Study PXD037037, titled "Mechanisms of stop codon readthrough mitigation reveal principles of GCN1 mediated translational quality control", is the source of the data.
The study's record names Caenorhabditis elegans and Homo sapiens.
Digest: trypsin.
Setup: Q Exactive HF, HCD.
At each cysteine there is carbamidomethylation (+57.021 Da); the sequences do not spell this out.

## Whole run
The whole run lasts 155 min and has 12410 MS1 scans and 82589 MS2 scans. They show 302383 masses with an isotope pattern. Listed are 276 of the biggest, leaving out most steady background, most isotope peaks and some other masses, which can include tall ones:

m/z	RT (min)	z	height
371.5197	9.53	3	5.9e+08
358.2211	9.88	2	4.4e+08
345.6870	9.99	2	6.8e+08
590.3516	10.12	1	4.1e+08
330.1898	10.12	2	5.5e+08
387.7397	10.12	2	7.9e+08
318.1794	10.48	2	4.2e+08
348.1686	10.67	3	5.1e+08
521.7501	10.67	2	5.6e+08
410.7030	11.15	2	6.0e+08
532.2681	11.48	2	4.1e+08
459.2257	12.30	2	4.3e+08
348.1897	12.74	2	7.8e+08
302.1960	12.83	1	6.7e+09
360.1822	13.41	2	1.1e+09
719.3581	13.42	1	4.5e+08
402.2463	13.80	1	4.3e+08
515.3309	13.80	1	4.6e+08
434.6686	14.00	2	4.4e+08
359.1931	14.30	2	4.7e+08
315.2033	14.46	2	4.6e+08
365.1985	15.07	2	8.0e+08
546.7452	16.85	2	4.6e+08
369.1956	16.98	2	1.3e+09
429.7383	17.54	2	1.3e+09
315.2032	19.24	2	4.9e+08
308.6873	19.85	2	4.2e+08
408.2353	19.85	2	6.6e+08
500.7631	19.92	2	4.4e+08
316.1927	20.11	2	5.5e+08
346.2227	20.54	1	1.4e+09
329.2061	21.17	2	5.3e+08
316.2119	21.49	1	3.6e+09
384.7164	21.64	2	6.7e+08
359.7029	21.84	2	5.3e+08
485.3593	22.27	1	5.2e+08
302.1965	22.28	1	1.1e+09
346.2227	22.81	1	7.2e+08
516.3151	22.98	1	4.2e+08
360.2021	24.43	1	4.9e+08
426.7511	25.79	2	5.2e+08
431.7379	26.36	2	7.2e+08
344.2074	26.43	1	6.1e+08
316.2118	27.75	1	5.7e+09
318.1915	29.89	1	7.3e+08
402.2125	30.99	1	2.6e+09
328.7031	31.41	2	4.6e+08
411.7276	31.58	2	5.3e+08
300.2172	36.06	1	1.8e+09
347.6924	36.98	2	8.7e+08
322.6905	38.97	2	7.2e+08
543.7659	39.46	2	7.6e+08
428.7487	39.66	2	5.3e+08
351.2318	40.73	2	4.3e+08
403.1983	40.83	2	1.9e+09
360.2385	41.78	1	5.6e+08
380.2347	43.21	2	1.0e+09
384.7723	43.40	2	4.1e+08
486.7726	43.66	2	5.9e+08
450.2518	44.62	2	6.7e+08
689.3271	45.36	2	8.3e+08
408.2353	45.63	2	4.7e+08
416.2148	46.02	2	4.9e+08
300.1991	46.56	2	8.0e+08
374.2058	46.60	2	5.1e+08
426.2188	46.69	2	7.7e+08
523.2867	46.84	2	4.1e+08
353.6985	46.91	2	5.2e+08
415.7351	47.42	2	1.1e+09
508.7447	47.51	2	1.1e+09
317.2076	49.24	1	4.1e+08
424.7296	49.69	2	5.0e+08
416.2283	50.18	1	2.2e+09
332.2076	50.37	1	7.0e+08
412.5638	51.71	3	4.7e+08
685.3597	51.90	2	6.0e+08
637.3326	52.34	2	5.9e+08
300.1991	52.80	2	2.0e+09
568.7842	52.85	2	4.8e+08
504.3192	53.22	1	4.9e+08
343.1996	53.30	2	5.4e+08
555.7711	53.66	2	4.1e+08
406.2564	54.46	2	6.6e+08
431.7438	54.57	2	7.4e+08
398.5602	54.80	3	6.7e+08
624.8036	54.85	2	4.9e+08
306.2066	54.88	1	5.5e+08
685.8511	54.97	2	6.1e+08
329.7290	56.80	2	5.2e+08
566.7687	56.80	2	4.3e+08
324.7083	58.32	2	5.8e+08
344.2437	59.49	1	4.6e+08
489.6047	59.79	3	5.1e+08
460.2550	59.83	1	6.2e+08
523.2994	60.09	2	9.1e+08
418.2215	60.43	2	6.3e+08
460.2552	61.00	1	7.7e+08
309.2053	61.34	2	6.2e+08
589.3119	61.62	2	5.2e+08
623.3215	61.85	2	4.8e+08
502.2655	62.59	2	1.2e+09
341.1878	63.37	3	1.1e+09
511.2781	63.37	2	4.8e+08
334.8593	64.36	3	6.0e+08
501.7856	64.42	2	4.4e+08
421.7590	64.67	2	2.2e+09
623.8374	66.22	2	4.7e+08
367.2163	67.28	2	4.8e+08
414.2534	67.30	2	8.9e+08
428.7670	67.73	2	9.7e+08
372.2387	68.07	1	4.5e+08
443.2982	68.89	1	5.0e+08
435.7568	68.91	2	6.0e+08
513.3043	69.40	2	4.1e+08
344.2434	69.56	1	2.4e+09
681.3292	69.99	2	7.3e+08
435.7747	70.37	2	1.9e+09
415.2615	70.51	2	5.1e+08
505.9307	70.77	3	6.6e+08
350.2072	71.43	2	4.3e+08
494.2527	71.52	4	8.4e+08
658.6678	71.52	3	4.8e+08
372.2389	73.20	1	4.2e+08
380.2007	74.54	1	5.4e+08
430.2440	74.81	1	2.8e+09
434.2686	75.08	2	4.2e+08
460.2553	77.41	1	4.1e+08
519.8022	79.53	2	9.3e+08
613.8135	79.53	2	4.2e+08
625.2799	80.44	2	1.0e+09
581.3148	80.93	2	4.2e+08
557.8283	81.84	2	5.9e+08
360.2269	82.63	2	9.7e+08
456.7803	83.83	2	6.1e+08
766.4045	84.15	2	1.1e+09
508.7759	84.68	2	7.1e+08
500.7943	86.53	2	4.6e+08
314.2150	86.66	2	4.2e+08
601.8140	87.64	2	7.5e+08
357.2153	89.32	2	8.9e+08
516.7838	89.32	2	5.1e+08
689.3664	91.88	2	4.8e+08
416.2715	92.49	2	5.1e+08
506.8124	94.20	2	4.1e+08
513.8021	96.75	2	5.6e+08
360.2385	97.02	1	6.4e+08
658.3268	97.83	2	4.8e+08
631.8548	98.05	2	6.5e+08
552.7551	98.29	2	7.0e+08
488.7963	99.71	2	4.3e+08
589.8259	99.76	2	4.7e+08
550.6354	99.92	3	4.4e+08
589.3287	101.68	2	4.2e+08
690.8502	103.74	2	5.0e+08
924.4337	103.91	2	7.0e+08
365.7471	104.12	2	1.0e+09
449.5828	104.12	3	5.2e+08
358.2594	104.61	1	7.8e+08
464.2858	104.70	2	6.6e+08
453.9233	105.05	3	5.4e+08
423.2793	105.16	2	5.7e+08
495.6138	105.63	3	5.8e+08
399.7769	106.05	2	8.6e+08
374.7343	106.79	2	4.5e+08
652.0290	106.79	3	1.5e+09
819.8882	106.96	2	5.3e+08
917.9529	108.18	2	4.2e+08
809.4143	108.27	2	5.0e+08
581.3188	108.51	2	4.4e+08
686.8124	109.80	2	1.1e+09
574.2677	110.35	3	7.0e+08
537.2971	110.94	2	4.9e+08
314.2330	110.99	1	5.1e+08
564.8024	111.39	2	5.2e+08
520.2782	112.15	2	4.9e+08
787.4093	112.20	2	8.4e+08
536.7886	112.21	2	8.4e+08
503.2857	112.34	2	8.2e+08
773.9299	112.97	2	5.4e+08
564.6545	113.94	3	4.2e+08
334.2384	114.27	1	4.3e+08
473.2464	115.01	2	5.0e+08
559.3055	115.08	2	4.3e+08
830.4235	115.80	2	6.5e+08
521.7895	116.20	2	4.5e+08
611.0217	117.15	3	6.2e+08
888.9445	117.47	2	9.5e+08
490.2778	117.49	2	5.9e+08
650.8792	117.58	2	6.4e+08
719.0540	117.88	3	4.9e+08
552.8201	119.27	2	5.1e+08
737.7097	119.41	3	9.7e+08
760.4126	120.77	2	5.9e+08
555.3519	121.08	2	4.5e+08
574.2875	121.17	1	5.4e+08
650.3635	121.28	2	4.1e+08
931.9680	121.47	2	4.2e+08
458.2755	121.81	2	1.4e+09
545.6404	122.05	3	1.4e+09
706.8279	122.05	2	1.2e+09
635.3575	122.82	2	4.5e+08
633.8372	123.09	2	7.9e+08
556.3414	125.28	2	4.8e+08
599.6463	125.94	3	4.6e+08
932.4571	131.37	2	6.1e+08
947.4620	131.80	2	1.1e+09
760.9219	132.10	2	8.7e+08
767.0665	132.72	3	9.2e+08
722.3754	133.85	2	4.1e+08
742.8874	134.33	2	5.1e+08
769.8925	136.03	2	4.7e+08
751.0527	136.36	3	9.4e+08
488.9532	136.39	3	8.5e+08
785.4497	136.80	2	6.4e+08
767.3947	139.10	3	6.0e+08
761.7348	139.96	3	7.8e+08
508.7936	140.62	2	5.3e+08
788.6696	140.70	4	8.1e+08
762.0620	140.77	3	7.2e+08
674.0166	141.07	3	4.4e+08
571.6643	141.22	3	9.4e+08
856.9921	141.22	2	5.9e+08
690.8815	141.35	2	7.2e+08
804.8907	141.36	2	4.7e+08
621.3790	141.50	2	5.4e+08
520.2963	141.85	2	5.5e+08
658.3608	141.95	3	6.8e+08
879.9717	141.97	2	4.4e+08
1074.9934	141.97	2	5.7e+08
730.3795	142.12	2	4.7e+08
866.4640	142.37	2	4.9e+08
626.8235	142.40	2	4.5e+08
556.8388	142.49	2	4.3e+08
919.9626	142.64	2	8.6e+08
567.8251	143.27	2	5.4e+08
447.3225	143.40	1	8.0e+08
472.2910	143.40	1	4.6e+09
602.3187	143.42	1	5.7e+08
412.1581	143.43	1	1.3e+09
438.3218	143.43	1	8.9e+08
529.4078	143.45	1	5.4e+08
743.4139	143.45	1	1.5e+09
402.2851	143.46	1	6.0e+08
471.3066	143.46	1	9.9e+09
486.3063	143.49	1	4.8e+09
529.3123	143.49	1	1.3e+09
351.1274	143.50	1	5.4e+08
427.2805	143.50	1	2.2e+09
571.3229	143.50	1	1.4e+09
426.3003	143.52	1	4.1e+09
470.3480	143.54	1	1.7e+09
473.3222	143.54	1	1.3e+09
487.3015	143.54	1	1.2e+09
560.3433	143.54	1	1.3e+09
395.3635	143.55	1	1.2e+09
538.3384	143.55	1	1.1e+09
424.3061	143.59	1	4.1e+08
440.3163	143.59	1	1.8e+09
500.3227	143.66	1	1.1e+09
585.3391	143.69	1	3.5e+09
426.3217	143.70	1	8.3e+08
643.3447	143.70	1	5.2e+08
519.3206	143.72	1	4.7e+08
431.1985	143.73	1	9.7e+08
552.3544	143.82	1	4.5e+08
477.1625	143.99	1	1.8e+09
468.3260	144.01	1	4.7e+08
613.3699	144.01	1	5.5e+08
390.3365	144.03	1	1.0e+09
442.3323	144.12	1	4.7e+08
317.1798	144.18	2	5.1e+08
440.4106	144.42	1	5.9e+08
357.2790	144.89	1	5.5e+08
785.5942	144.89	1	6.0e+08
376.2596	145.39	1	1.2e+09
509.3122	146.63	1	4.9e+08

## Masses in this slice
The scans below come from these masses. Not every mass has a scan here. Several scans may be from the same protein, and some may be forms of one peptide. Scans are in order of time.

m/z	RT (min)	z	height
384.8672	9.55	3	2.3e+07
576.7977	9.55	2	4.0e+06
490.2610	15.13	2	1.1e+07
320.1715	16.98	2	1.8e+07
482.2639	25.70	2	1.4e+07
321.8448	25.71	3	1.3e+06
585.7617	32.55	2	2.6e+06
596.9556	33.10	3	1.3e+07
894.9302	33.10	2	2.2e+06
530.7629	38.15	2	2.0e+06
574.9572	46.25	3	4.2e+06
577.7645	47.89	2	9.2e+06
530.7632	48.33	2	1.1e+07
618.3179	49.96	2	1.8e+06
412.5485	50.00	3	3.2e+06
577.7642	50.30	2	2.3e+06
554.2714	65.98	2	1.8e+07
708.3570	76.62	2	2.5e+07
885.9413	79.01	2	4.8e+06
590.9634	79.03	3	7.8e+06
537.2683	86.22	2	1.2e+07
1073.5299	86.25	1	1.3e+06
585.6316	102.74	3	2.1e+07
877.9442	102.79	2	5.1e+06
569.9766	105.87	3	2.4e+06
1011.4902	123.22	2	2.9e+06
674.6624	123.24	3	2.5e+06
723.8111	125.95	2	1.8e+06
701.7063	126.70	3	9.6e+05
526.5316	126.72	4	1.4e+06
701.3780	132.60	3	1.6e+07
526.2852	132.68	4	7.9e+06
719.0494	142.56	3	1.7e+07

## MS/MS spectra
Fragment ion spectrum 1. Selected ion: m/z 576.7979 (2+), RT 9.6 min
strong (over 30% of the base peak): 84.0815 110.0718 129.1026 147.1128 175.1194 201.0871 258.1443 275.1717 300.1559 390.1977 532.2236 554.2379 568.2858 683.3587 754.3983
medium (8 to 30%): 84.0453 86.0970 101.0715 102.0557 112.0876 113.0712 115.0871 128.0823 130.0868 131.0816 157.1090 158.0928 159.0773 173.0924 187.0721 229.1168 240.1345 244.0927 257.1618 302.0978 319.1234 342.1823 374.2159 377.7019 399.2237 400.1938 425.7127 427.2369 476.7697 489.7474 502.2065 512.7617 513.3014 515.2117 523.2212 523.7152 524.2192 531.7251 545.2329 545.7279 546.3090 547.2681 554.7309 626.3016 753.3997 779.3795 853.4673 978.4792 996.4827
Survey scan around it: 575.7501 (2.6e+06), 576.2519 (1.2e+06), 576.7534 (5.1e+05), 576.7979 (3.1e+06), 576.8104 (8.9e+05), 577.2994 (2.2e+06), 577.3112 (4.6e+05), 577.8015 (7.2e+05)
What each peak is: 84.05 [E-H2O immonium], 86.10 [L/I immonium], 101.07 [Q immonium], 102.06 [E immonium], 110.07 [H immonium], 112.09 [R-NH3 immonium], 157.11 [y1-H2O], 158.09 [y1-NH3], 175.12 [y1], 374.22 [y3], 390.20 [b6²⁺], 400.19 [b3], 425.71 [b7²⁺], 489.75 [b8²⁺], 568.29 [prec-NH3²⁺], 753.40 [y6], 779.38 [b6], 978.48 [b8], 996.48 [y8]
Proposed peptides:
  RNEIHEAQR - 0.98
Protein: Protein containing ALS2cr12 (ALS2CR12) signature (B0507.8, Q22882)

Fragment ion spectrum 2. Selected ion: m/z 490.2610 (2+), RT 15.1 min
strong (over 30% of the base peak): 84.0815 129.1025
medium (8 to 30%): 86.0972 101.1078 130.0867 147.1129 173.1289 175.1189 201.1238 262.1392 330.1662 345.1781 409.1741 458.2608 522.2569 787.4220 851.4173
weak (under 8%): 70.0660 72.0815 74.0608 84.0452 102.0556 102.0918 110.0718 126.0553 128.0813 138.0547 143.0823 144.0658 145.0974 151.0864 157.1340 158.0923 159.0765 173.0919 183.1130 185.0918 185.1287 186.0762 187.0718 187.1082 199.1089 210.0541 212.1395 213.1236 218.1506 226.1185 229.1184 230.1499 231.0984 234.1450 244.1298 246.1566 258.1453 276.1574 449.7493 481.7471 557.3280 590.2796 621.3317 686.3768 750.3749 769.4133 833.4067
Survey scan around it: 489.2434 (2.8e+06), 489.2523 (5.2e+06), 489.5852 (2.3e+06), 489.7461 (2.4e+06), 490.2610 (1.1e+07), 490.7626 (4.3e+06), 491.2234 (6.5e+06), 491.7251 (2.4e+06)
What each peak is: 72.08 [V immonium], 74.06 [T immonium], 84.05 [E-H2O immonium], 84.08 [K-NH3 immonium], 86.10 [L/I immonium], 101.11 [a1], 102.06 [E immonium], 129.10 [y1-H2O], 130.09 [y1-NH3], 147.11 [y1], 212.14 [b2-H2O], 213.12 [b2-NH3], 230.15 [b2], 244.13 [y2-H2O], 262.14 [y2], 330.17 [int. TEV], 345.18 [y3-CH4SO], 409.17 [y3], 458.26 [b4], 481.75 [prec-NH3²⁺], 522.26 [y4], 557.33 [y5-CH4SO], 621.33 [y5], 750.37 [y6], 769.41 [b7-CH4SO], 787.42 [y7-CH4SO], 833.41 [b7], 851.42 [y7]
Proposed peptides:
  KTEVLM(+15.99)DK - 0.99
Protein: Protein containing ALS2cr12 (ALS2CR12) signature (B0507.8, Q22882)

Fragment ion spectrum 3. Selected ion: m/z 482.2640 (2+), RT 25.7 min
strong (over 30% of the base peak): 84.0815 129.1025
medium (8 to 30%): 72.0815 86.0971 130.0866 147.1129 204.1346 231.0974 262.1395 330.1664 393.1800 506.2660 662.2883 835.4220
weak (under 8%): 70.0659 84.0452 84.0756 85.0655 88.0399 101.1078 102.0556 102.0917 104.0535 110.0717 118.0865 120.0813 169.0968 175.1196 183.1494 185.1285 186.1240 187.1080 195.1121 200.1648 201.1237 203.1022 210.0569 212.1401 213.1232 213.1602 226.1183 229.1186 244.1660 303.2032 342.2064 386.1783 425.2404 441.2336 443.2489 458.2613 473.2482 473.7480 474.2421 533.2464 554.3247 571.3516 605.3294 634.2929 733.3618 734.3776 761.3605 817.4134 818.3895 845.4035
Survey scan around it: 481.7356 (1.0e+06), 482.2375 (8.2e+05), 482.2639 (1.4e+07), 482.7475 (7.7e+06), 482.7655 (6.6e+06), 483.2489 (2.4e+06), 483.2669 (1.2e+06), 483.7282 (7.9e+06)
Compared with scan 2, the neutral mass is about 15.99 Da lighter. Shared peaks include scan 2's b4, y1 and y2. Moved by the same mass: that scan's b7 to 817.41, y3 to 393.18, y4 to 506.27, y5 to 605.33, y6 to 734.38.
What each peak is: 72.08 [V immonium], 84.05 [E-H2O immonium], 84.08 [K-NH3 immonium], 86.10 [L/I immonium], 88.04 [D immonium], 101.11 [a1], 102.06 [E immonium], 104.05 [M immonium], 129.10 [y1-H2O], 130.09 [y1-NH3], 147.11 [y1], 212.14 [b2-H2O], 213.12 [b2-NH3], 262.14 [y2], 330.17 [int. TEV], 393.18 [y3], 441.23 [b4-NH3], 443.25 [int. TEVL], 458.26 [b4], 473.75 [prec-NH3²⁺], 506.27 [y4], 554.32 [b5-NH3], 571.35 [b5], 605.33 [y5], 734.38 [y6], 817.41 [b7], 818.39 [y7-NH3], 835.42 [y7]
Proposed peptides:
  KTEVLMDK - 0.99
Protein: Protein containing ALS2cr12 (ALS2CR12) signature (B0507.8, Q22882)

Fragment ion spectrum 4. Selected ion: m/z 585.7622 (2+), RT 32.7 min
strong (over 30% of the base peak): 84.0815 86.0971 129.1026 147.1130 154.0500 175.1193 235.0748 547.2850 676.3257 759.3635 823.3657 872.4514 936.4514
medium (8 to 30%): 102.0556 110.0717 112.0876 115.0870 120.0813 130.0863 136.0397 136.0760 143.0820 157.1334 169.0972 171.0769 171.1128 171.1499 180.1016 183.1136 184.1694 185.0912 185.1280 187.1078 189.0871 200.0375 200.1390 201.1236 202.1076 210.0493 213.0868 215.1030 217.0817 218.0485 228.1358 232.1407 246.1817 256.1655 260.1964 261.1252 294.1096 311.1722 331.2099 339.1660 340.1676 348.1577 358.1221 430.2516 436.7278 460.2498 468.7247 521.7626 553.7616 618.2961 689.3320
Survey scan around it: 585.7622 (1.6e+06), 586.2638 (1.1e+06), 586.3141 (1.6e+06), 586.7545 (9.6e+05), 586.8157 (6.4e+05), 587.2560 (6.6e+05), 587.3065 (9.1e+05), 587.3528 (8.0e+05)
What each peak is: 86.10 [L/I immonium], 102.06 [E immonium], 112.09 [R-NH3 immonium], 171.08 [b2-CH4SO], 175.12 [y1], 232.14 [y2], 235.07 [b2], 331.21 [y3], 348.16 [b3], 436.73 [y8-CH4SO²⁺], 460.25 [y4], 468.72 [y8²⁺], 547.29 [y5], 553.76 [prec-CH4SO²⁺], 676.33 [y6], 759.36 [y7-CH4SO], 823.37 [y7], 872.45 [y8-CH4SO], 936.45 [y8]
Proposed peptides:
  SM(+15.99)IM(+15.99)ESEVGR - 0.99
Protein: Protein containing ALS2cr12 (ALS2CR12) signature (B0507.8, Q22882)

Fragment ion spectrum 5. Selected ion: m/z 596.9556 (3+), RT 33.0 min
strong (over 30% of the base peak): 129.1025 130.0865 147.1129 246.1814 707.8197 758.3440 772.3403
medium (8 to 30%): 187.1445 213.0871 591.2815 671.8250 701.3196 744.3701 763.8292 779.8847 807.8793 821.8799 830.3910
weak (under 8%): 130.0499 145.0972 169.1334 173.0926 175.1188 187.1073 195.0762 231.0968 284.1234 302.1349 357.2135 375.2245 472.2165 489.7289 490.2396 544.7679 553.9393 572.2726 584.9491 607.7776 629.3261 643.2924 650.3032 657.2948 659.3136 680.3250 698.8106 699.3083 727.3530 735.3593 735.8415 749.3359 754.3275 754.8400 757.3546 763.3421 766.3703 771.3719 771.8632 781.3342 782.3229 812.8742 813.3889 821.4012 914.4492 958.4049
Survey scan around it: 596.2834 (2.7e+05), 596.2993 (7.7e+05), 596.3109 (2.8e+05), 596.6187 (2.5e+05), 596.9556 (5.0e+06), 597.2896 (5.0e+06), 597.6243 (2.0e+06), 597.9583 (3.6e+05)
What each peak is: 129.10 [y1-H2O], 130.05 [b1], 130.09 [y1-NH3], 145.10 [int. TA-CO], 147.11 [y1], 173.09 [int. TA], 213.09 [b2-H2O], 231.10 [b2], 246.18 [y2], 284.12 [b3-H2O], 302.13 [b3], 357.21 [y3-H2O], 375.22 [y3], 472.22 [int. ARDE], 544.77 [y9²⁺], 553.94 [y14³⁺], 591.28 [prec-NH3³⁺], 629.33 [y5-NH3], 650.30 [b11²⁺], 671.83 [y11-NH3²⁺], 680.33 [y11²⁺], 698.81 [b12-H2O²⁺], 699.31 [b12-NH3²⁺], 701.32 [b6], 707.82 [b12²⁺], 735.36 [y12-H2O²⁺], 735.84 [y12-NH3²⁺], 744.37 [y12²⁺], 763.34 [b13-H2O²⁺], 763.83 [b13-NH3²⁺], 771.37 [y13-NH3²⁺], 772.34 [b13²⁺], 779.88 [y13²⁺], 812.87 [b14-H2O²⁺], 821.40 [y14-H2O²⁺], 821.88 [b14²⁺], 830.39 [y14²⁺], 958.40 [b8]
Proposed peptides:
  (+42.01)-STAQRDEQNARDEVK - 0.99
Protein: Protein containing ALS2cr12 (ALS2CR12) signature (B0507.8, Q22882)

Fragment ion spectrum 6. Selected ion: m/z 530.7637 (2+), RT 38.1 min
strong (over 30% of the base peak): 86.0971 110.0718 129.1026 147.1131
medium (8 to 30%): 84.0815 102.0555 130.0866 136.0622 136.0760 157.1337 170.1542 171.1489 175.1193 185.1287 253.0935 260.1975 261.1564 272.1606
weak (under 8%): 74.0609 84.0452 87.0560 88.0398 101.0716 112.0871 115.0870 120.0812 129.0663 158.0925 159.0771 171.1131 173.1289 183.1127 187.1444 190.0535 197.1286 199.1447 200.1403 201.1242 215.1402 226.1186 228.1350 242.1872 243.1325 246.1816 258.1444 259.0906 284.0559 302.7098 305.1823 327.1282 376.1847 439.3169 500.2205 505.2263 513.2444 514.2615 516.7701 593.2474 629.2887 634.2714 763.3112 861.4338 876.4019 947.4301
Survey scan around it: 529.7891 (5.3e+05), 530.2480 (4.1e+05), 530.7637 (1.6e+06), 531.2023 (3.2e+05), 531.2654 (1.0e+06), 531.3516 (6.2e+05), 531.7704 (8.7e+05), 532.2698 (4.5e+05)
What each peak is: 84.05 [E-H2O immonium], 84.08 [K-NH3 immonium], 86.10 [L/I immonium], 87.06 [N immonium], 102.06 [E immonium], 129.10 [y1-H2O], 130.09 [y1-NH3], 147.11 [y1], 157.13 [a2], 185.13 [b2], 215.14 [int. IE-CO], 243.13 [int. IE], 259.09 [int. EE], 261.16 [y2], 376.18 [y3], 505.23 [y4], 634.27 [y5], 763.31 [y6], 876.40 [y7], 947.43 [y8]
Proposed peptides:
  IAIEEEN(+0.98)NK - 0.95
  IAIEEENN(+0.98)K - 0.05
These differ only in where the modification sits.
Protein: Protein containing ALS2cr12 (ALS2CR12) signature (B0507.8, Q22882)

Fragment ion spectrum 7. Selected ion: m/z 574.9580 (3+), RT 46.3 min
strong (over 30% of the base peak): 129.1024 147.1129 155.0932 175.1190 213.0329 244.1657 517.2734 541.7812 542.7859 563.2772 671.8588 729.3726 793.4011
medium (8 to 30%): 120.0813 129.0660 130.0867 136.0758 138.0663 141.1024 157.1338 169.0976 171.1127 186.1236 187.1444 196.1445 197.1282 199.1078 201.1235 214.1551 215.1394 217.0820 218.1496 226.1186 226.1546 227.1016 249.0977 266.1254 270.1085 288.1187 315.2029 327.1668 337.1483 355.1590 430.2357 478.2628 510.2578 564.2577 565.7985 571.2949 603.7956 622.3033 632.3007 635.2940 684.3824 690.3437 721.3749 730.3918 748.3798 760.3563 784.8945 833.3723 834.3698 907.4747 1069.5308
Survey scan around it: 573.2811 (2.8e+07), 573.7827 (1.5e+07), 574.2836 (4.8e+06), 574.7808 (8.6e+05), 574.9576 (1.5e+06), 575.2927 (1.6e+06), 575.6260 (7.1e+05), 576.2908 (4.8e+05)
What each peak is: 175.12 [y1], 249.10 [b2-NH3], 266.13 [b2], 517.27 [y5], 603.80 [b10²⁺], 632.30 [y6], 671.86 [y12²⁺], 721.37 [b6], 729.37 [y13²⁺], 760.36 [y7], 784.89 [y14-NH3²⁺], 793.40 [y14²⁺]
Proposed peptides:
  HQDAIREIQDSGPTR - 0.99
Protein: Protein containing ALS2cr12 (ALS2CR12) signature (B0507.8, Q22882)

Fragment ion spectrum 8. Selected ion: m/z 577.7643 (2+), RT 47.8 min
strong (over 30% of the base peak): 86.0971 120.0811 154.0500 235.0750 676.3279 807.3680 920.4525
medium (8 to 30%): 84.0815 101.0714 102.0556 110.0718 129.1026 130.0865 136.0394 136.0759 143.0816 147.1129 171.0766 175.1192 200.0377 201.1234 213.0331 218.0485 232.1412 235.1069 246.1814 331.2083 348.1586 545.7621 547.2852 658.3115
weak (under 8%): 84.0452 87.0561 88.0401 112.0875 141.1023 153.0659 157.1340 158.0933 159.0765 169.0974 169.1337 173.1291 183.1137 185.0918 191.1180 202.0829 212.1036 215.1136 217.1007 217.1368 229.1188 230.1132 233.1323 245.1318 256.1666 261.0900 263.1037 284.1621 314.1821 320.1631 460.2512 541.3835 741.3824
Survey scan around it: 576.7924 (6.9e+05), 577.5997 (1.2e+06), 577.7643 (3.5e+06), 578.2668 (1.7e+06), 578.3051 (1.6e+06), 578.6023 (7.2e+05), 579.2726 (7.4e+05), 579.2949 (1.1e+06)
Relative to scan 4, this peptide measures about 16.00 Da lighter. Recurring here: scan 4's b2, b3, y1, y2, y3, y4, y5 and y6. Shifted by that mass: that scan's y7 to 807.37, y8 to 920.45.
What each peak is: 84.05 [E-H2O immonium], 86.10 [L/I immonium], 102.06 [E immonium], 112.09 [R-NH3 immonium], 158.09 [y1-NH3], 171.08 [b2-CH4SO], 175.12 [y1], 201.12 [int. EV-CO], 215.11 [y2-NH3], 217.14 [int. IM-CO], 229.12 [int. EV], 232.14 [y2], 235.08 [b2], 245.13 [int. IM], 261.09 [int. ME], 284.16 [b3-CH4SO], 314.18 [y3-NH3], 320.16 [a3], 331.21 [y3], 348.16 [b3], 460.25 [y4], 545.76 [prec-CH4SO²⁺], 547.29 [y5], 658.31 [y6-H2O], 676.33 [y6], 807.37 [y7], 920.45 [y8]
Proposed peptides:
  SM(+15.99)IMESEVGR - 0.99
Protein: Protein containing ALS2cr12 (ALS2CR12) signature (B0507.8, Q22882)

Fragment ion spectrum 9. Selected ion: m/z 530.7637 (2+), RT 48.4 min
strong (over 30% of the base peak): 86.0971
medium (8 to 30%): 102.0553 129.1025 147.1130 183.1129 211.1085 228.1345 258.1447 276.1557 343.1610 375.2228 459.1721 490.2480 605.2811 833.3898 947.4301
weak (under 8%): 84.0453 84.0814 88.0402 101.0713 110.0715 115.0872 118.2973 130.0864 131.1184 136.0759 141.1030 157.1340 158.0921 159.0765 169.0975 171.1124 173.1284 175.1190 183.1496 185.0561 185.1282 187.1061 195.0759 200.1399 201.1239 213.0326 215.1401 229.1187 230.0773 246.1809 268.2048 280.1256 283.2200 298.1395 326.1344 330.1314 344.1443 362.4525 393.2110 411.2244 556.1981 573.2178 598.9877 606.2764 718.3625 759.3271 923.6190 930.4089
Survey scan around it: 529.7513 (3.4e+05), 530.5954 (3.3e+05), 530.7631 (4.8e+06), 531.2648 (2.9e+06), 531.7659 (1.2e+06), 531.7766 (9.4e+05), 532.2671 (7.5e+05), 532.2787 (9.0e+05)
What each peak is: 84.05 [E-H2O immonium], 84.08 [K-NH3 immonium], 86.10 [L/I immonium], 88.04 [D immonium], 102.06 [E immonium], 129.10 [y1-H2O], 130.09 [y1-NH3], 147.11 [y1], 200.14 [a2], 201.12 [int. DI-CO], 211.11 [b2-NH3], 228.13 [b2], 229.12 [int. DI], 230.08 [int. ND], 258.14 [y2-H2O], 276.16 [y2], 326.13 [b3-NH3], 330.13 [int. DDV], 343.16 [b3], 344.14 [int. DID], 375.22 [y3], 459.17 [int. DIDD], 490.25 [y4], 605.28 [y5], 718.36 [y6], 833.39 [y7], 930.41 [y8-NH3], 947.43 [y8]
Proposed peptides:
  LNDIDDVEK - 0.99
Protein: Inorganic pyrophosphatase 1 (pyp-1, Q18680)

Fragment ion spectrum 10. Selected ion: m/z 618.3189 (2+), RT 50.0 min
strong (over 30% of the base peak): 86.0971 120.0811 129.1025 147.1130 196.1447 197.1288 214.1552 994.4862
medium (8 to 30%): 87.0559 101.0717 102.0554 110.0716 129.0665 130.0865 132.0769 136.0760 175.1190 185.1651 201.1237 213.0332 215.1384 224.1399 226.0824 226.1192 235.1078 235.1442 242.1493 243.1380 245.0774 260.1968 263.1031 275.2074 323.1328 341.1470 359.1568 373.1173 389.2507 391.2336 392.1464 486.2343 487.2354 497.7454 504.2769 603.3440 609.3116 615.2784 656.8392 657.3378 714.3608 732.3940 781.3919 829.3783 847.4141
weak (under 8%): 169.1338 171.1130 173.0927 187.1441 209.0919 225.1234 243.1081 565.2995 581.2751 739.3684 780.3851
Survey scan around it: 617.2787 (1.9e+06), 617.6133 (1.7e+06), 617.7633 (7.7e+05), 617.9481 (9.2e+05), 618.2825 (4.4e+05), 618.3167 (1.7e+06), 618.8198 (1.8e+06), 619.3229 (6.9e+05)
What each peak is: 86.10 [L/I immonium], 87.06 [N immonium], 101.07 [a1], 102.06 [E immonium], 120.08 [F immonium], 129.10 [y1-H2O], 130.09 [y1-NH3], 147.11 [y1], 214.16 [a2], 224.14 [b2-H2O], 225.12 [b2-NH3], 235.11 [int. FD-CO], 242.15 [b2], 245.08 [int. DE], 263.10 [int. FD], 275.21 [y2], 389.25 [y3], 392.15 [int. FDE], 486.23 [b4-H2O], 497.75 [y8²⁺], 504.28 [y4], 603.34 [y5], 609.31 [prec-H2O²⁺], 615.28 [b5-H2O], 732.39 [y6], 829.38 [b7-H2O], 847.41 [y7], 994.49 [y8]
Proposed peptides:
  QIFDEVDNKK - 0.99
Protein: Protein containing ALS2cr12 (ALS2CR12) signature (B0507.8, Q22882)

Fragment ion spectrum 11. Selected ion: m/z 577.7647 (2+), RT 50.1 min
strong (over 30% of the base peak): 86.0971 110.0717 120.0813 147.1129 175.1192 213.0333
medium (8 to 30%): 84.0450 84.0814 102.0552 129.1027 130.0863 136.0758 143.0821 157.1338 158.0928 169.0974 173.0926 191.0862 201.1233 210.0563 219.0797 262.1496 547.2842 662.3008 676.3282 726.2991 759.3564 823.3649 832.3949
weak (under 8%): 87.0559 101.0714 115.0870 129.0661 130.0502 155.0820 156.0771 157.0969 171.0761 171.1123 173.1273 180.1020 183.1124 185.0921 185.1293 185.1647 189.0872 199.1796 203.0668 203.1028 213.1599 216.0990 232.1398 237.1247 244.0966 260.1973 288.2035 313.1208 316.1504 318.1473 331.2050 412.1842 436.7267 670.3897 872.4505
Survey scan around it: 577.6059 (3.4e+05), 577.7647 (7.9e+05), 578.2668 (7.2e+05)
The same precursor as scan 8, but 2 min later. A modification may sit on another residue here, which would move the fragments between the two sites. Recurring here: scan 8's y1, y2, y3, y5 and y6.
What each peak is: 84.05 [E-H2O immonium], 86.10 [L/I immonium], 102.06 [E immonium], 158.09 [y1-NH3], 175.12 [y1], 191.09 [a2], 219.08 [b2], 232.14 [y2], 316.15 [int. SEV], 331.21 [y3], 412.18 [y7²⁺], 547.28 [y5], 676.33 [y6], 823.36 [y7], 872.45 [y8-CH4SO]
Proposed peptides:
  SMIM(+15.99)ESEVGR - 0.99
Protein: Protein containing ALS2cr12 (ALS2CR12) signature (B0507.8, Q22882)

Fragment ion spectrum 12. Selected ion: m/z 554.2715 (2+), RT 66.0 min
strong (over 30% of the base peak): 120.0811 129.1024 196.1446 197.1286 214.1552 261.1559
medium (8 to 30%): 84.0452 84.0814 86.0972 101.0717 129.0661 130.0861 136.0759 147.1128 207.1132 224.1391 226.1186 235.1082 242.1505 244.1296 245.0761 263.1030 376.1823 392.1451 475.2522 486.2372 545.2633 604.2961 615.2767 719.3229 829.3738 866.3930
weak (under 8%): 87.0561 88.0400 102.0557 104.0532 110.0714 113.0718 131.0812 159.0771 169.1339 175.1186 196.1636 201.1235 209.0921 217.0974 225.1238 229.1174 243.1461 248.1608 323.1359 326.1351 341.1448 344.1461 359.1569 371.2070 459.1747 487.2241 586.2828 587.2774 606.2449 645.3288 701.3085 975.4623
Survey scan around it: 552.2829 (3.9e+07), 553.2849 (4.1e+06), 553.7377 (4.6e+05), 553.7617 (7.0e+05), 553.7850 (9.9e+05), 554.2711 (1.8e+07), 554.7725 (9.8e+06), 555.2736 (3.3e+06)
Relative to scan 10, this peptide measures about 128.09 Da lighter. Shared peaks include that scan's b2 and y1. Shifted by that mass: that scan's y3 to 261.16 (y2 here), y4 to 376.18 (y3 here), y5 to 475.25 (y4 here), y6 to 604.30 (y5 here), y7 to 719.32 (y6 here).
What each peak is: 84.05 [E-H2O immonium], 84.08 [K-NH3 immonium], 86.10 [L/I immonium], 87.06 [N immonium], 88.04 [D immonium], 101.07 [a1], 102.06 [E immonium], 120.08 [F immonium], 129.10 [y1-H2O], 130.09 [y1-NH3], 147.11 [y1], 201.12 [int. EV-CO], 214.16 [a2], 224.14 [b2-H2O], 225.12 [b2-NH3], 229.12 [int. EV], 235.11 [int. FD-CO], 242.15 [b2], 243.15 [y2-H2O], 244.13 [y2-NH3], 245.08 [int. DE], 261.16 [y2], 263.10 [int. FD], 326.14 [int. DEV-H2O], 344.15 [int. DEV], 359.16 [y3-NH3], 371.21 [b3-H2O], 376.18 [y3], 392.15 [int. FDE], 459.17 [int. DEVD], 475.25 [y4], 486.24 [b4-H2O], 487.22 [b4-NH3], 545.26 [prec-H2O²⁺], 586.28 [y5-H2O], 604.30 [y5], 615.28 [b5-H2O], 701.31 [y6-H2O], 719.32 [y6], 829.37 [b7-H2O], 866.39 [y7]
Proposed peptides:
  QIFDEVDNK - 0.99
Protein: Protein containing ALS2cr12 (ALS2CR12) signature (B0507.8, Q22882)

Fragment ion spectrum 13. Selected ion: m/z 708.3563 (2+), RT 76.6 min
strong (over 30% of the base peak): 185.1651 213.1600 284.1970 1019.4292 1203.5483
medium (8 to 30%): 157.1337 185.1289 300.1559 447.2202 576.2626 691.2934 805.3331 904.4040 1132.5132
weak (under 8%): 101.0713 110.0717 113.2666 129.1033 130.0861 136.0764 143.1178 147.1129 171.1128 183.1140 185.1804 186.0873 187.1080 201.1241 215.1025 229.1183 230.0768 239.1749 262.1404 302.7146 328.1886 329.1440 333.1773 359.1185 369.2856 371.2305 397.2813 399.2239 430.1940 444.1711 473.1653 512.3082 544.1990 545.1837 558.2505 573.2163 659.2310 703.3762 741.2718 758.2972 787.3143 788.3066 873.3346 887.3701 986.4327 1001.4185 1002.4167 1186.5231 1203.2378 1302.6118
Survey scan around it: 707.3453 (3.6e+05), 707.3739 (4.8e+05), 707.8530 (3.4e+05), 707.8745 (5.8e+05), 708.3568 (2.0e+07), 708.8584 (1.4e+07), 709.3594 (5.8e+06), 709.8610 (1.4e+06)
What each peak is: 129.10 [y1-H2O], 130.09 [y1-NH3], 143.12 [int. VA-CO], 147.11 [y1], 157.13 [int. AI-CO], 171.11 [int. VA], 185.13 [int. AI], 185.17 [a2], 186.09 [int. NA], 187.11 [int. DV-CO], 201.12 [int. ID-CO], 213.16 [b2], 215.10 [int. DV], 229.12 [int. ID], 230.08 [int. ND], 262.14 [y2], 284.20 [b3], 300.16 [int. AID], 328.19 [int. IDV], 329.14 [int. DVN], 333.18 [y3], 359.12 [int. NDE], 369.29 [a4], 397.28 [b4], 399.22 [int. VAID], 430.19 [y4-NH3], 444.17 [int. DVND], 447.22 [y4], 473.17 [int. NDEN], 512.31 [b5], 558.25 [y5-H2O], 576.26 [y5], 691.29 [y6], 788.31 [y7-NH3], 805.33 [y7], 887.37 [y8-NH3], 904.40 [y8], 1001.42 [y9-H2O], 1019.43 [y9], 1132.51 [y10], 1186.52 [y11-NH3], 1203.55 [y11], 1302.61 [y12]
Proposed peptides:
  LVAIDVNDENADK - 0.99
Protein: Inorganic pyrophosphatase 1 (pyp-1, Q18680)

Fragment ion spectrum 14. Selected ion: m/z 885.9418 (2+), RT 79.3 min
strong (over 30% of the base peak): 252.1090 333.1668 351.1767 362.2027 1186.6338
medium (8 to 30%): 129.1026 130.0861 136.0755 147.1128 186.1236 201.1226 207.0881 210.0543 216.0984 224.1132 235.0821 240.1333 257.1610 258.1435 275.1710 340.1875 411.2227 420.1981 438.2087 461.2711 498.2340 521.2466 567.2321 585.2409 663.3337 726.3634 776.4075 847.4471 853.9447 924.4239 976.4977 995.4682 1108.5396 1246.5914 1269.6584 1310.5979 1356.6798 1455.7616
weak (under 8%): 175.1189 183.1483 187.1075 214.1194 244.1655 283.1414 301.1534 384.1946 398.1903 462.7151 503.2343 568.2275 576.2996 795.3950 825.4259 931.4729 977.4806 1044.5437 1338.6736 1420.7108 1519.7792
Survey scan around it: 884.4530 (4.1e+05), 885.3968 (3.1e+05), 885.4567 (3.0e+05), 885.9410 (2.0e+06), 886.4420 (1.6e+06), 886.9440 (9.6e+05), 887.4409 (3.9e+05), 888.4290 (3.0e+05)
What each peak is: 129.10 [y1-H2O], 130.09 [y1-NH3], 147.11 [y1], 186.12 [int. NV-CO], 187.11 [int. VS], 201.12 [int. IS], 214.12 [int. NV], 216.10 [int. SQ], 224.11 [a2], 235.08 [b2-NH3], 252.11 [b2], 257.16 [y2-H2O], 258.14 [y2-NH3], 275.17 [y2], 333.17 [b3-H2O], 340.19 [int. PIE], 351.18 [b3], 362.20 [y3], 411.22 [int. PIEA], 420.20 [b4-H2O], 438.21 [b4], 461.27 [y4], 462.72 [b8²⁺], 498.23 [b9²⁺], 521.25 [b5-CH4SO], 567.23 [b5-H2O], 568.23 [b5-NH3], 576.30 [y5], 585.24 [b5], 663.33 [y6], 776.41 [y7], 795.40 [b7], 847.45 [y8], 924.42 [b8], 976.50 [y9], 995.47 [b9], 1044.54 [b10-CH4SO], 1108.54 [b10], 1186.63 [y11], 1310.60 [b12], 1420.71 [y13], 1455.76 [y14-CH4SO], 1519.78 [y14]
Proposed peptides:
  HNVSM(+15.99)PIEAISDVSQK - 0.99
Protein: Protein containing ALS2cr12 (ALS2CR12) signature (B0507.8, Q22882)

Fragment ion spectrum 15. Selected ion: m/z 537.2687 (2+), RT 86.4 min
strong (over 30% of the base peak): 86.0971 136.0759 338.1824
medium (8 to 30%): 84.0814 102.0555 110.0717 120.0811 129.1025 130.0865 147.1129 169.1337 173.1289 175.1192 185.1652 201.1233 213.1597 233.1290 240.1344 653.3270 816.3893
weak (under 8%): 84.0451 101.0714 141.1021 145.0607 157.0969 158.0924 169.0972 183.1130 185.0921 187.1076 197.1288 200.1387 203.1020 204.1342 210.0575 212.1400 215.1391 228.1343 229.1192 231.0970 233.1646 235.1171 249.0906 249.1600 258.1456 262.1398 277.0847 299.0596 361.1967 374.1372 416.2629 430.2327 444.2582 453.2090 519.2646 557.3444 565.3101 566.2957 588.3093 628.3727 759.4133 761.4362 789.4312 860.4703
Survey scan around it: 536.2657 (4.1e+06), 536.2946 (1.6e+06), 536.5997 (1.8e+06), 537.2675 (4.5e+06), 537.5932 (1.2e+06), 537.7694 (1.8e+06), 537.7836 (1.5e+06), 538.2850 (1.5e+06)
What each peak is: 86.10 [L/I immonium], 136.08 [Y immonium], 145.06 [b2], 158.09 [y1-NH3], 173.13 [int. SL-CO], 175.12 [y1], 183.11 [int. SL-H2O], 201.12 [int. SL], 229.12 [int. LD], 240.13 [b3-H2O], 258.15 [b3], 338.18 [y2], 453.21 [y3], 566.30 [y4], 653.33 [y5], 816.39 [y6]
Proposed peptides:
  GSLYSLDYR - 0.99
Protein: Inorganic pyrophosphatase 1 (pyp-1, Q18680)

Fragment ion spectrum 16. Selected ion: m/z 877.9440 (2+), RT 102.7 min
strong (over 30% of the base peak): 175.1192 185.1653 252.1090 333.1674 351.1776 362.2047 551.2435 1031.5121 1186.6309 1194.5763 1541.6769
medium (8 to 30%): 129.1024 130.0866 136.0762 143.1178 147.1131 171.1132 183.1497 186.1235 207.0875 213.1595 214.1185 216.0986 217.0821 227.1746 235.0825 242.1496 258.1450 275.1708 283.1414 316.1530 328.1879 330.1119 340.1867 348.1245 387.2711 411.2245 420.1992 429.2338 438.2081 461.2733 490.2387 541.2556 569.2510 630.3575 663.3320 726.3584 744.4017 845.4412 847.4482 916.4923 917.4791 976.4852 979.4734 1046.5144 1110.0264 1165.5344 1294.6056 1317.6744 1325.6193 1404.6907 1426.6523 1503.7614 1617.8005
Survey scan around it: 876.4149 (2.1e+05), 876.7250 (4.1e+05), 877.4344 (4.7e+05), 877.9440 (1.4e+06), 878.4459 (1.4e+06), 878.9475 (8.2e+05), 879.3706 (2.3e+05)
Compared with scan 14, this peptide measures about 16.00 Da lighter. The peaks in common include scan 14's y1, y2, y3, y4, y6, y8, y9 and y11. Moved by the same mass, divided by the ion's charge: scan 14's b5 to 569.25, b9 to 979.47, b9²⁺ to 490.24, b12 to 1294.61, y13 to 1404.69.
What each peak is: 129.10 [y1-H2O], 130.09 [y1-NH3], 147.11 [y1], 186.12 [int. NV-CO], 214.12 [int. NV], 216.10 [int. SQ], 235.08 [b2-NH3], 252.11 [b2], 258.15 [y2-NH3], 275.17 [y2], 316.15 [int. ISD], 333.17 [b3-H2O], 340.19 [int. PIE], 351.18 [b3], 362.20 [y3], 411.22 [int. PIEA], 420.20 [b4-H2O], 438.21 [b4], 461.27 [y4], 490.24 [b9²⁺], 541.26 [a5], 551.24 [b5-H2O], 569.25 [b5], 663.33 [y6], 847.45 [y8], 976.49 [y9], 979.47 [b9], 1186.63 [y11], 1294.61 [b12], 1317.67 [y12], 1404.69 [y13], 1503.76 [y14], 1617.80 [y15]
Proposed peptides:
  HNVSMPIEAISDVSQK - 0.99
Protein: Protein containing ALS2cr12 (ALS2CR12) signature (B0507.8, Q22882)

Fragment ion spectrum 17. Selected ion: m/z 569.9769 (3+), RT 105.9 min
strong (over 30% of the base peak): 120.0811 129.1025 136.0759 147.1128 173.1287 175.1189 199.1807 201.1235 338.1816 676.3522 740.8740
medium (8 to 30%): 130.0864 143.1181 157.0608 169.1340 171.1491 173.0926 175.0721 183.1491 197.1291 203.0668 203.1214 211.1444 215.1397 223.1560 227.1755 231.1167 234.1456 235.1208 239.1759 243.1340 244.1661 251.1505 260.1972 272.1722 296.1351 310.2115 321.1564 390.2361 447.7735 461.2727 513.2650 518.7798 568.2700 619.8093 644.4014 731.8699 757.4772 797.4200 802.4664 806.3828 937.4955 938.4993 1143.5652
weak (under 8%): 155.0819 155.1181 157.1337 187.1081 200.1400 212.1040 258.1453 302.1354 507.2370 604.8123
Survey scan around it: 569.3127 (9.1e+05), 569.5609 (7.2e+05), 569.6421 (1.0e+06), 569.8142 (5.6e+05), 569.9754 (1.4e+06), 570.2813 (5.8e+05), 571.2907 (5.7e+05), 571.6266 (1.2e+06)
What each peak is: 136.08 [Y immonium], 175.12 [y1], 199.18 [a2], 227.18 [b2], 321.16 [y2-NH3], 338.18 [y2], 518.78 [y8²⁺], 568.27 [y4], 619.81 [y10²⁺], 676.35 [y11²⁺], 731.87 [y12-H2O²⁺], 740.87 [y12²⁺], 797.42 [y13²⁺]
Proposed peptides:
  LLELSDRVNVTEYR picked at isotope +1 - 0.99
Protein: Adenylyltransferase and sulfurtransferase MOCS3 (moc-3, O44510)

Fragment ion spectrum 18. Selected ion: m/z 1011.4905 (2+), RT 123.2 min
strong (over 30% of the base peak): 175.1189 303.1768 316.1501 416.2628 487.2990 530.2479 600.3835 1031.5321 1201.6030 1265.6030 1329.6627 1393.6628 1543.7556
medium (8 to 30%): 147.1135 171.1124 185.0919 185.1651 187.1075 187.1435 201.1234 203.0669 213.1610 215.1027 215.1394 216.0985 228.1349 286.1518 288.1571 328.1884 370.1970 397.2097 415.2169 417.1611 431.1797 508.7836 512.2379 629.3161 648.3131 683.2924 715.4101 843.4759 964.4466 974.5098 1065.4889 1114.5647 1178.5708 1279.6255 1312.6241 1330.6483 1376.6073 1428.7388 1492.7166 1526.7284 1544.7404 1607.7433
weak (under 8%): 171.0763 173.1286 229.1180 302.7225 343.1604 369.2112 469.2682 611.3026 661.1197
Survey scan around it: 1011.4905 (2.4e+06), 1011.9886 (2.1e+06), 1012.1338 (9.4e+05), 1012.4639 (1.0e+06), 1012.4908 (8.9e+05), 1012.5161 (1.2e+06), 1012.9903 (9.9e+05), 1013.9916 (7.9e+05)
What each peak is: 175.12 [y1], 185.17 [int. LV-CO], 187.11 [int. VD-CO], 201.12 [int. DL-CO], 203.07 [b2], 213.16 [int. LV], 215.10 [int. VD], 216.10 [int. QS], 228.13 [int. VQ], 229.12 [int. DL], 286.15 [y2-NH3], 288.16 [a3], 303.18 [y2], 316.15 [b3], 328.19 [int. DLV], 343.16 [int. DVQ], 397.21 [b4-H2O], 415.22 [b4], 416.26 [y3], 487.30 [y4], 512.24 [b5-H2O], 530.25 [b5], 600.38 [y5], 611.30 [b6-H2O], 629.32 [b6], 715.41 [y6], 843.48 [y7], 974.51 [y8], 1031.53 [y9], 1114.56 [y10-CH4SO], 1178.57 [y10], 1201.60 [y11-CH4SO], 1265.60 [y11], 1329.66 [y12-CH4SO], 1393.66 [y12], 1492.72 [y13], 1543.76 [y14-CH4SO], 1607.74 [y14]
Proposed peptides:
  SDLVDVQSM(+15.99)GMQDLAIQR - 0.99
Protein: Protein containing ALS2cr12 (ALS2CR12) signature (B0507.8, Q22882)

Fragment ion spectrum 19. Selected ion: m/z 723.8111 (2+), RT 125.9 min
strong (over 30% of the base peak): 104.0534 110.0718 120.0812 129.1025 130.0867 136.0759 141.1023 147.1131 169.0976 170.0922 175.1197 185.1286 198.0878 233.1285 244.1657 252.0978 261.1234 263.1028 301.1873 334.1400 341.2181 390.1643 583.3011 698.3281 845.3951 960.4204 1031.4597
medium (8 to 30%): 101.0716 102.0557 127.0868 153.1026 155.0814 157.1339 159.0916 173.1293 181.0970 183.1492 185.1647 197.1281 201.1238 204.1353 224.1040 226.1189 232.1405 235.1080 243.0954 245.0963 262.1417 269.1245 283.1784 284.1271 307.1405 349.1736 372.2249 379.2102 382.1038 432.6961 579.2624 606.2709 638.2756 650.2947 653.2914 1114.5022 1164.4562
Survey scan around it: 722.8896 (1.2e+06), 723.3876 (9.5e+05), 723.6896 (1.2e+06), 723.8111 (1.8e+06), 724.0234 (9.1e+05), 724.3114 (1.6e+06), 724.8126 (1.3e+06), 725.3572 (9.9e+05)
What each peak is: 104.05 [M immonium], 120.08 [F immonium], 175.12 [y1], 232.14 [y2], 252.10 [b3-NH3], 269.12 [b3], 334.14 [int. ADF], 379.21 [y3], 583.30 [y5], 638.28 [y11²⁺], 698.33 [y6], 845.40 [y7], 960.42 [y8], 1031.46 [y9], 1114.50 [y10-CH4SO]
Proposed peptides:
  NGPM(+15.99)ADFDGFFGR - 0.99
Protein: Protein containing ALS2cr12 (ALS2CR12) signature (B0507.8, Q22882)

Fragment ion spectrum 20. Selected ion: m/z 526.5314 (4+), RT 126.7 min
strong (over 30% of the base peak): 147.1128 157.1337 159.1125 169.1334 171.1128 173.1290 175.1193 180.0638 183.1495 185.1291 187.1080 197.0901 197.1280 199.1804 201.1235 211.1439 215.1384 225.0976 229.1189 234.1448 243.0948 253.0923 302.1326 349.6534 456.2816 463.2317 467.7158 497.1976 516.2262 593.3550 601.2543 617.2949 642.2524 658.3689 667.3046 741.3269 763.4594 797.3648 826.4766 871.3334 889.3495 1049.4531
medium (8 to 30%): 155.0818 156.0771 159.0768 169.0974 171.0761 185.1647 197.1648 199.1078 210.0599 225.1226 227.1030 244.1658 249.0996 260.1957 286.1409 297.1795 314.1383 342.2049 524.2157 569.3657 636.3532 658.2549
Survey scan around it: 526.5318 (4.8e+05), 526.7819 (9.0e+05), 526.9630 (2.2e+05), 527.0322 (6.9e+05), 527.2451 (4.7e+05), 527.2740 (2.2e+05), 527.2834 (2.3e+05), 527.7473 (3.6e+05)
What each peak is: 147.11 [y1], 234.14 [y2], 456.28 [b4], 467.72 [y8²⁺], 516.23 [y9-H2O²⁺], 569.37 [b5], 617.29 [y11²⁺], 797.36 [y7], 1049.45 [y9]
Proposed peptides:
  KIDVLTSIALN(+0.98)HFEDATSK - 0.90
Protein: Protein containing ALS2cr12 (ALS2CR12) signature (B0507.8, Q22882)

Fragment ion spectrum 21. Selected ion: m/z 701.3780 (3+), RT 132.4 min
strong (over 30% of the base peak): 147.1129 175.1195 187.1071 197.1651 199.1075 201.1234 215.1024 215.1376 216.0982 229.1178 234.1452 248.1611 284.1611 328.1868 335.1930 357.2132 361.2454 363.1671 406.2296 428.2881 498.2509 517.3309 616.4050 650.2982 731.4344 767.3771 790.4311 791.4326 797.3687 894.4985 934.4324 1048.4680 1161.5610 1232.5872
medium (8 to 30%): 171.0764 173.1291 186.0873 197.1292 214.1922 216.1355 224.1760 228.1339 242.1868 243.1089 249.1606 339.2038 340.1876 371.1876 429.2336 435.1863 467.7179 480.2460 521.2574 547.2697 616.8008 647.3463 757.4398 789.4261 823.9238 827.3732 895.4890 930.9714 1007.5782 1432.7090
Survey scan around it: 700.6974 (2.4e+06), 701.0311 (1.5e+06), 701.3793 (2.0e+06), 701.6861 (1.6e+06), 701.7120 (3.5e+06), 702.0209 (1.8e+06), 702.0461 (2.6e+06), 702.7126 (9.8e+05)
Against scan 20, the neutral mass is about 0.98 Da lighter. Recurring here: that scan's y1, y2, y7 and y8²⁺. Shifted by that mass, divided by the ion's charge: that scan's y9 to 1048.47, y11²⁺ to 616.80.
What each peak is: 147.11 [y1], 173.13 [int. SI-CO], 187.11 [int. DV-CO], 197.13 [int. LT-H2O], 201.12 [int. SI], 214.19 [a2], 215.10 [int. DV], 215.14 [int. LT], 216.14 [y2-H2O], 224.18 [b2-H2O], 228.13 [int. LN], 229.12 [int. ID], 234.15 [y2], 242.19 [b2], 328.19 [int. IDV], 335.19 [y3], 339.20 [b3-H2O], 340.19 [b3-NH3], 357.21 [b3], 406.23 [y4], 429.23 [int. DVLT], 467.72 [y8²⁺], 521.26 [y5], 616.80 [y11²⁺], 650.30 [y6], 757.44 [b7], 767.38 [y14²⁺], 791.43 [b14²⁺], 797.37 [y7], 823.92 [y15²⁺], 930.97 [y17²⁺], 934.43 [y8], 1048.47 [y9], 1161.56 [y10], 1232.59 [y11], 1432.71 [y13]
Proposed peptides:
  KIDVLTSIALNHFEDATSK - 0.99
Protein: Protein containing ALS2cr12 (ALS2CR12) signature (B0507.8, Q22882)
Probably co-isolated: TNFYAEQGGQIYDVGVLTK (3+, m/z 701.69): 216.10 [b2], 248.16 [y2], 361.25 [y3], 363.17 [b3], 517.33 [y5], 616.41 [y6], 731.43 [y7], 894.50 [y8], 1007.58 [y9]

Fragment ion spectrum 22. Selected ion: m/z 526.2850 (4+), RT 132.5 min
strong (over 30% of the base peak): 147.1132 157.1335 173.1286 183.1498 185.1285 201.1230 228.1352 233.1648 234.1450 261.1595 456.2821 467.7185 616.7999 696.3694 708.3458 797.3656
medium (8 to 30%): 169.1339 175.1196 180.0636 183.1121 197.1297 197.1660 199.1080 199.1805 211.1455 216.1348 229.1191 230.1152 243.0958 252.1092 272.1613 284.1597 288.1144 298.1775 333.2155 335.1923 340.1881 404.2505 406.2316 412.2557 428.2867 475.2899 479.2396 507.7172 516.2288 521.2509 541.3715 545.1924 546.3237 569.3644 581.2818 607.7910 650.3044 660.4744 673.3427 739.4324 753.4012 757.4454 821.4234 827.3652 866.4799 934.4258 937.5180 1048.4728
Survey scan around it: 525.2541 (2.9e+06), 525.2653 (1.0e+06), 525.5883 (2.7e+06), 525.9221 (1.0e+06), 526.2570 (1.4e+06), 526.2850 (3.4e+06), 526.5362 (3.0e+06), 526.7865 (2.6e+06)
The same neutral mass as scan 21, at another charge and at about the same time. Shared peaks include scan 21's y4, y5, y6, y7, y8, y8²⁺, y9 and y11²⁺.
What each peak is: 147.11 [y1], 216.13 [y2-H2O], 234.15 [y2], 272.16 [int. SIA], 335.19 [y3], 340.19 [b3-NH3], 406.23 [y4], 412.26 [int. IALN], 428.29 [a4], 456.28 [b4], 467.72 [y8²⁺], 516.23 [y9-NH3²⁺], 521.25 [y5], 541.37 [a5], 569.36 [b5], 581.28 [y10²⁺], 607.79 [y11-H2O²⁺], 616.80 [y11²⁺], 650.30 [y6], 673.34 [y12²⁺], 708.35 [y13-NH3²⁺], 739.43 [b7-H2O], 757.45 [b7], 797.37 [y7], 934.43 [y8], 1048.47 [y9]
Proposed peptides:
  KIDVLTSIALNHFEDATSK - 0.99
Protein: Protein containing ALS2cr12 (ALS2CR12) signature (B0507.8, Q22882)

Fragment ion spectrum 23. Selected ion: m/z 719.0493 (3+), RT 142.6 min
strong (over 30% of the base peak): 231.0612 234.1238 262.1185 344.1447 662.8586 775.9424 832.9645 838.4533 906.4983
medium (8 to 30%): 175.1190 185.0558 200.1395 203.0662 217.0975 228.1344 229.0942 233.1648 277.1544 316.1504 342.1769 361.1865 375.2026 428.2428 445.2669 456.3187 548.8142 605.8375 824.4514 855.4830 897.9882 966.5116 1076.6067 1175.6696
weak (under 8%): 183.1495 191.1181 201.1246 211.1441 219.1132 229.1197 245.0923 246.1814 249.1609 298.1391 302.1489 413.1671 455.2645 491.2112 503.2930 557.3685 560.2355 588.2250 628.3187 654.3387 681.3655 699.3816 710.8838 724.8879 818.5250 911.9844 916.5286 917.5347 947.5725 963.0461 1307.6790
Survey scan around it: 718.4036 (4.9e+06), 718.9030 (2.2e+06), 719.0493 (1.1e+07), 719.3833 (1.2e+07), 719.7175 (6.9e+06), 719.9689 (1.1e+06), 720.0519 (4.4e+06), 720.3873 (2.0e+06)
What each peak is: 175.12 [y1], 183.15 [int. PI-CO], 200.14 [int. NI-CO], 201.12 [int. DL-CO], 203.07 [a2], 211.14 [int. PI], 228.13 [int. NI], 229.09 [int. NN], 229.12 [int. DL], 231.06 [b2], 234.12 [int. FN-CO], 262.12 [int. FN], 316.15 [a3], 342.18 [int. INN], 344.14 [b3], 375.20 [int. LFN], 428.24 [y7²⁺], 445.27 [y3], 455.26 [int. NIIN], 491.21 [b4], 548.81 [y9²⁺], 588.23 [b5-NH3], 605.84 [y10²⁺], 628.32 [y5-NH3], 654.34 [y11-NH3²⁺], 662.86 [y11²⁺], 681.37 [int. PIAENR], 710.88 [y12-NH3²⁺], 775.94 [y13²⁺], 824.45 [y14-NH3²⁺], 832.96 [y14²⁺], 838.45 [y7-NH3], 855.48 [y7], 897.99 [y15-NH3²⁺], 906.50 [y15²⁺], 963.05 [y16²⁺], 966.51 [y8-NH3], 1307.68 [y11-NH3]
Proposed peptides:
  DDLFNIINNLQPIAENRR - 0.99
Protein: Protein containing ALS2cr12 (ALS2CR12) signature (B0507.8, Q22882)

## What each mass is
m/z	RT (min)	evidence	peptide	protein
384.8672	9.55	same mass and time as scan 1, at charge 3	RNEIHEAQR	Protein containing ALS2cr12 (ALS2CR12) signature (Q22882)
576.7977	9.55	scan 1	RNEIHEAQR	Protein containing ALS2cr12 (ALS2CR12) signature (Q22882)
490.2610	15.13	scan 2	KTEVLM(+15.99)DK	Protein containing ALS2cr12 (ALS2CR12) signature (Q22882)
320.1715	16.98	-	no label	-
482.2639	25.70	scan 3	KTEVLMDK	Protein containing ALS2cr12 (ALS2CR12) signature (Q22882)
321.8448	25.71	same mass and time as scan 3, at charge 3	KTEVLMDK	Protein containing ALS2cr12 (ALS2CR12) signature (Q22882)
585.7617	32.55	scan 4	SM(+15.99)IM(+15.99)ESEVGR	Protein containing ALS2cr12 (ALS2CR12) signature (Q22882)
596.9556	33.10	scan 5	(+42.01)-STAQRDEQNARDEVK	Protein containing ALS2cr12 (ALS2CR12) signature (Q22882)
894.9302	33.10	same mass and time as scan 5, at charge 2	(+42.01)-STAQRDEQNARDEVK	Protein containing ALS2cr12 (ALS2CR12) signature (Q22882)
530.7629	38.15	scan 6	IAIEEEN(+0.98)NK (site uncertain)	Protein containing ALS2cr12 (ALS2CR12) signature (Q22882)
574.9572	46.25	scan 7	HQDAIREIQDSGPTR	Protein containing ALS2cr12 (ALS2CR12) signature (Q22882)
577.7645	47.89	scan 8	SM(+15.99)IMESEVGR	Protein containing ALS2cr12 (ALS2CR12) signature (Q22882)
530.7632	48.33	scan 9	LNDIDDVEK	pyp-1
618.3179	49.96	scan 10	QIFDEVDNKK	Protein containing ALS2cr12 (ALS2CR12) signature (Q22882)
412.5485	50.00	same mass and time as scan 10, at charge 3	QIFDEVDNKK	Protein containing ALS2cr12 (ALS2CR12) signature (Q22882)
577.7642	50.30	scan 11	SMIM(+15.99)ESEVGR	Protein containing ALS2cr12 (ALS2CR12) signature (Q22882)
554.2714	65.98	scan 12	QIFDEVDNK	Protein containing ALS2cr12 (ALS2CR12) signature (Q22882)
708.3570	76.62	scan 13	LVAIDVNDENADK	pyp-1
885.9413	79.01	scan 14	HNVSM(+15.99)PIEAISDVSQK	Protein containing ALS2cr12 (ALS2CR12) signature (Q22882)
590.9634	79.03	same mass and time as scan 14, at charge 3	HNVSM(+15.99)PIEAISDVSQK	Protein containing ALS2cr12 (ALS2CR12) signature (Q22882)
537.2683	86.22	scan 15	GSLYSLDYR	pyp-1
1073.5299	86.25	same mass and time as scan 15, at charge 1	GSLYSLDYR	pyp-1
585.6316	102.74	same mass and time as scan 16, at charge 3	HNVSMPIEAISDVSQK	Protein containing ALS2cr12 (ALS2CR12) signature (Q22882)
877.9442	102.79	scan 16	HNVSMPIEAISDVSQK	Protein containing ALS2cr12 (ALS2CR12) signature (Q22882)
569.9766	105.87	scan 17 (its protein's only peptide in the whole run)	LLELSDRVNVTEYR picked at isotope +1	moc-3 (rests on one peptide)
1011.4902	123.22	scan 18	SDLVDVQSM(+15.99)GMQDLAIQR	Protein containing ALS2cr12 (ALS2CR12) signature (Q22882)
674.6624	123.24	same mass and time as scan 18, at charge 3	SDLVDVQSM(+15.99)GMQDLAIQR	Protein containing ALS2cr12 (ALS2CR12) signature (Q22882)
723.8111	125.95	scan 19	NGPM(+15.99)ADFDGFFGR	Protein containing ALS2cr12 (ALS2CR12) signature (Q22882)
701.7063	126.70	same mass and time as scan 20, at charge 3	KIDVLTSIALN(+0.98)HFEDATSK	Protein containing ALS2cr12 (ALS2CR12) signature (Q22882)
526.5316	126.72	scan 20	KIDVLTSIALN(+0.98)HFEDATSK	Protein containing ALS2cr12 (ALS2CR12) signature (Q22882)
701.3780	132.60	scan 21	KIDVLTSIALNHFEDATSK	Protein containing ALS2cr12 (ALS2CR12) signature (Q22882)
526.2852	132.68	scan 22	KIDVLTSIALNHFEDATSK	Protein containing ALS2cr12 (ALS2CR12) signature (Q22882)
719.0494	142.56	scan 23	DDLFNIINNLQPIAENRR	Protein containing ALS2cr12 (ALS2CR12) signature (Q22882)

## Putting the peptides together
- Scans 1, 2, 3, 4, 5, 6, 7, 8, 10, 11, 12, 14, 16, 18, 19, 20, 21, 22 and 23: 13 peptides of Protein containing ALS2cr12 (ALS2CR12) signature (B0507.8, Q22882). These scans cover residues 2-31, 93-111, 130-149, 159-175, 198-215, 235-247, 334-342, 349-366 and 376-391 of its 396 residues.
- Scans 9, 13 and 15: 3 peptides of Inorganic pyrophosphatase 1 (pyp-1, Q18680). These scans cover residues 152-160 and 299-320 of its 427 residues.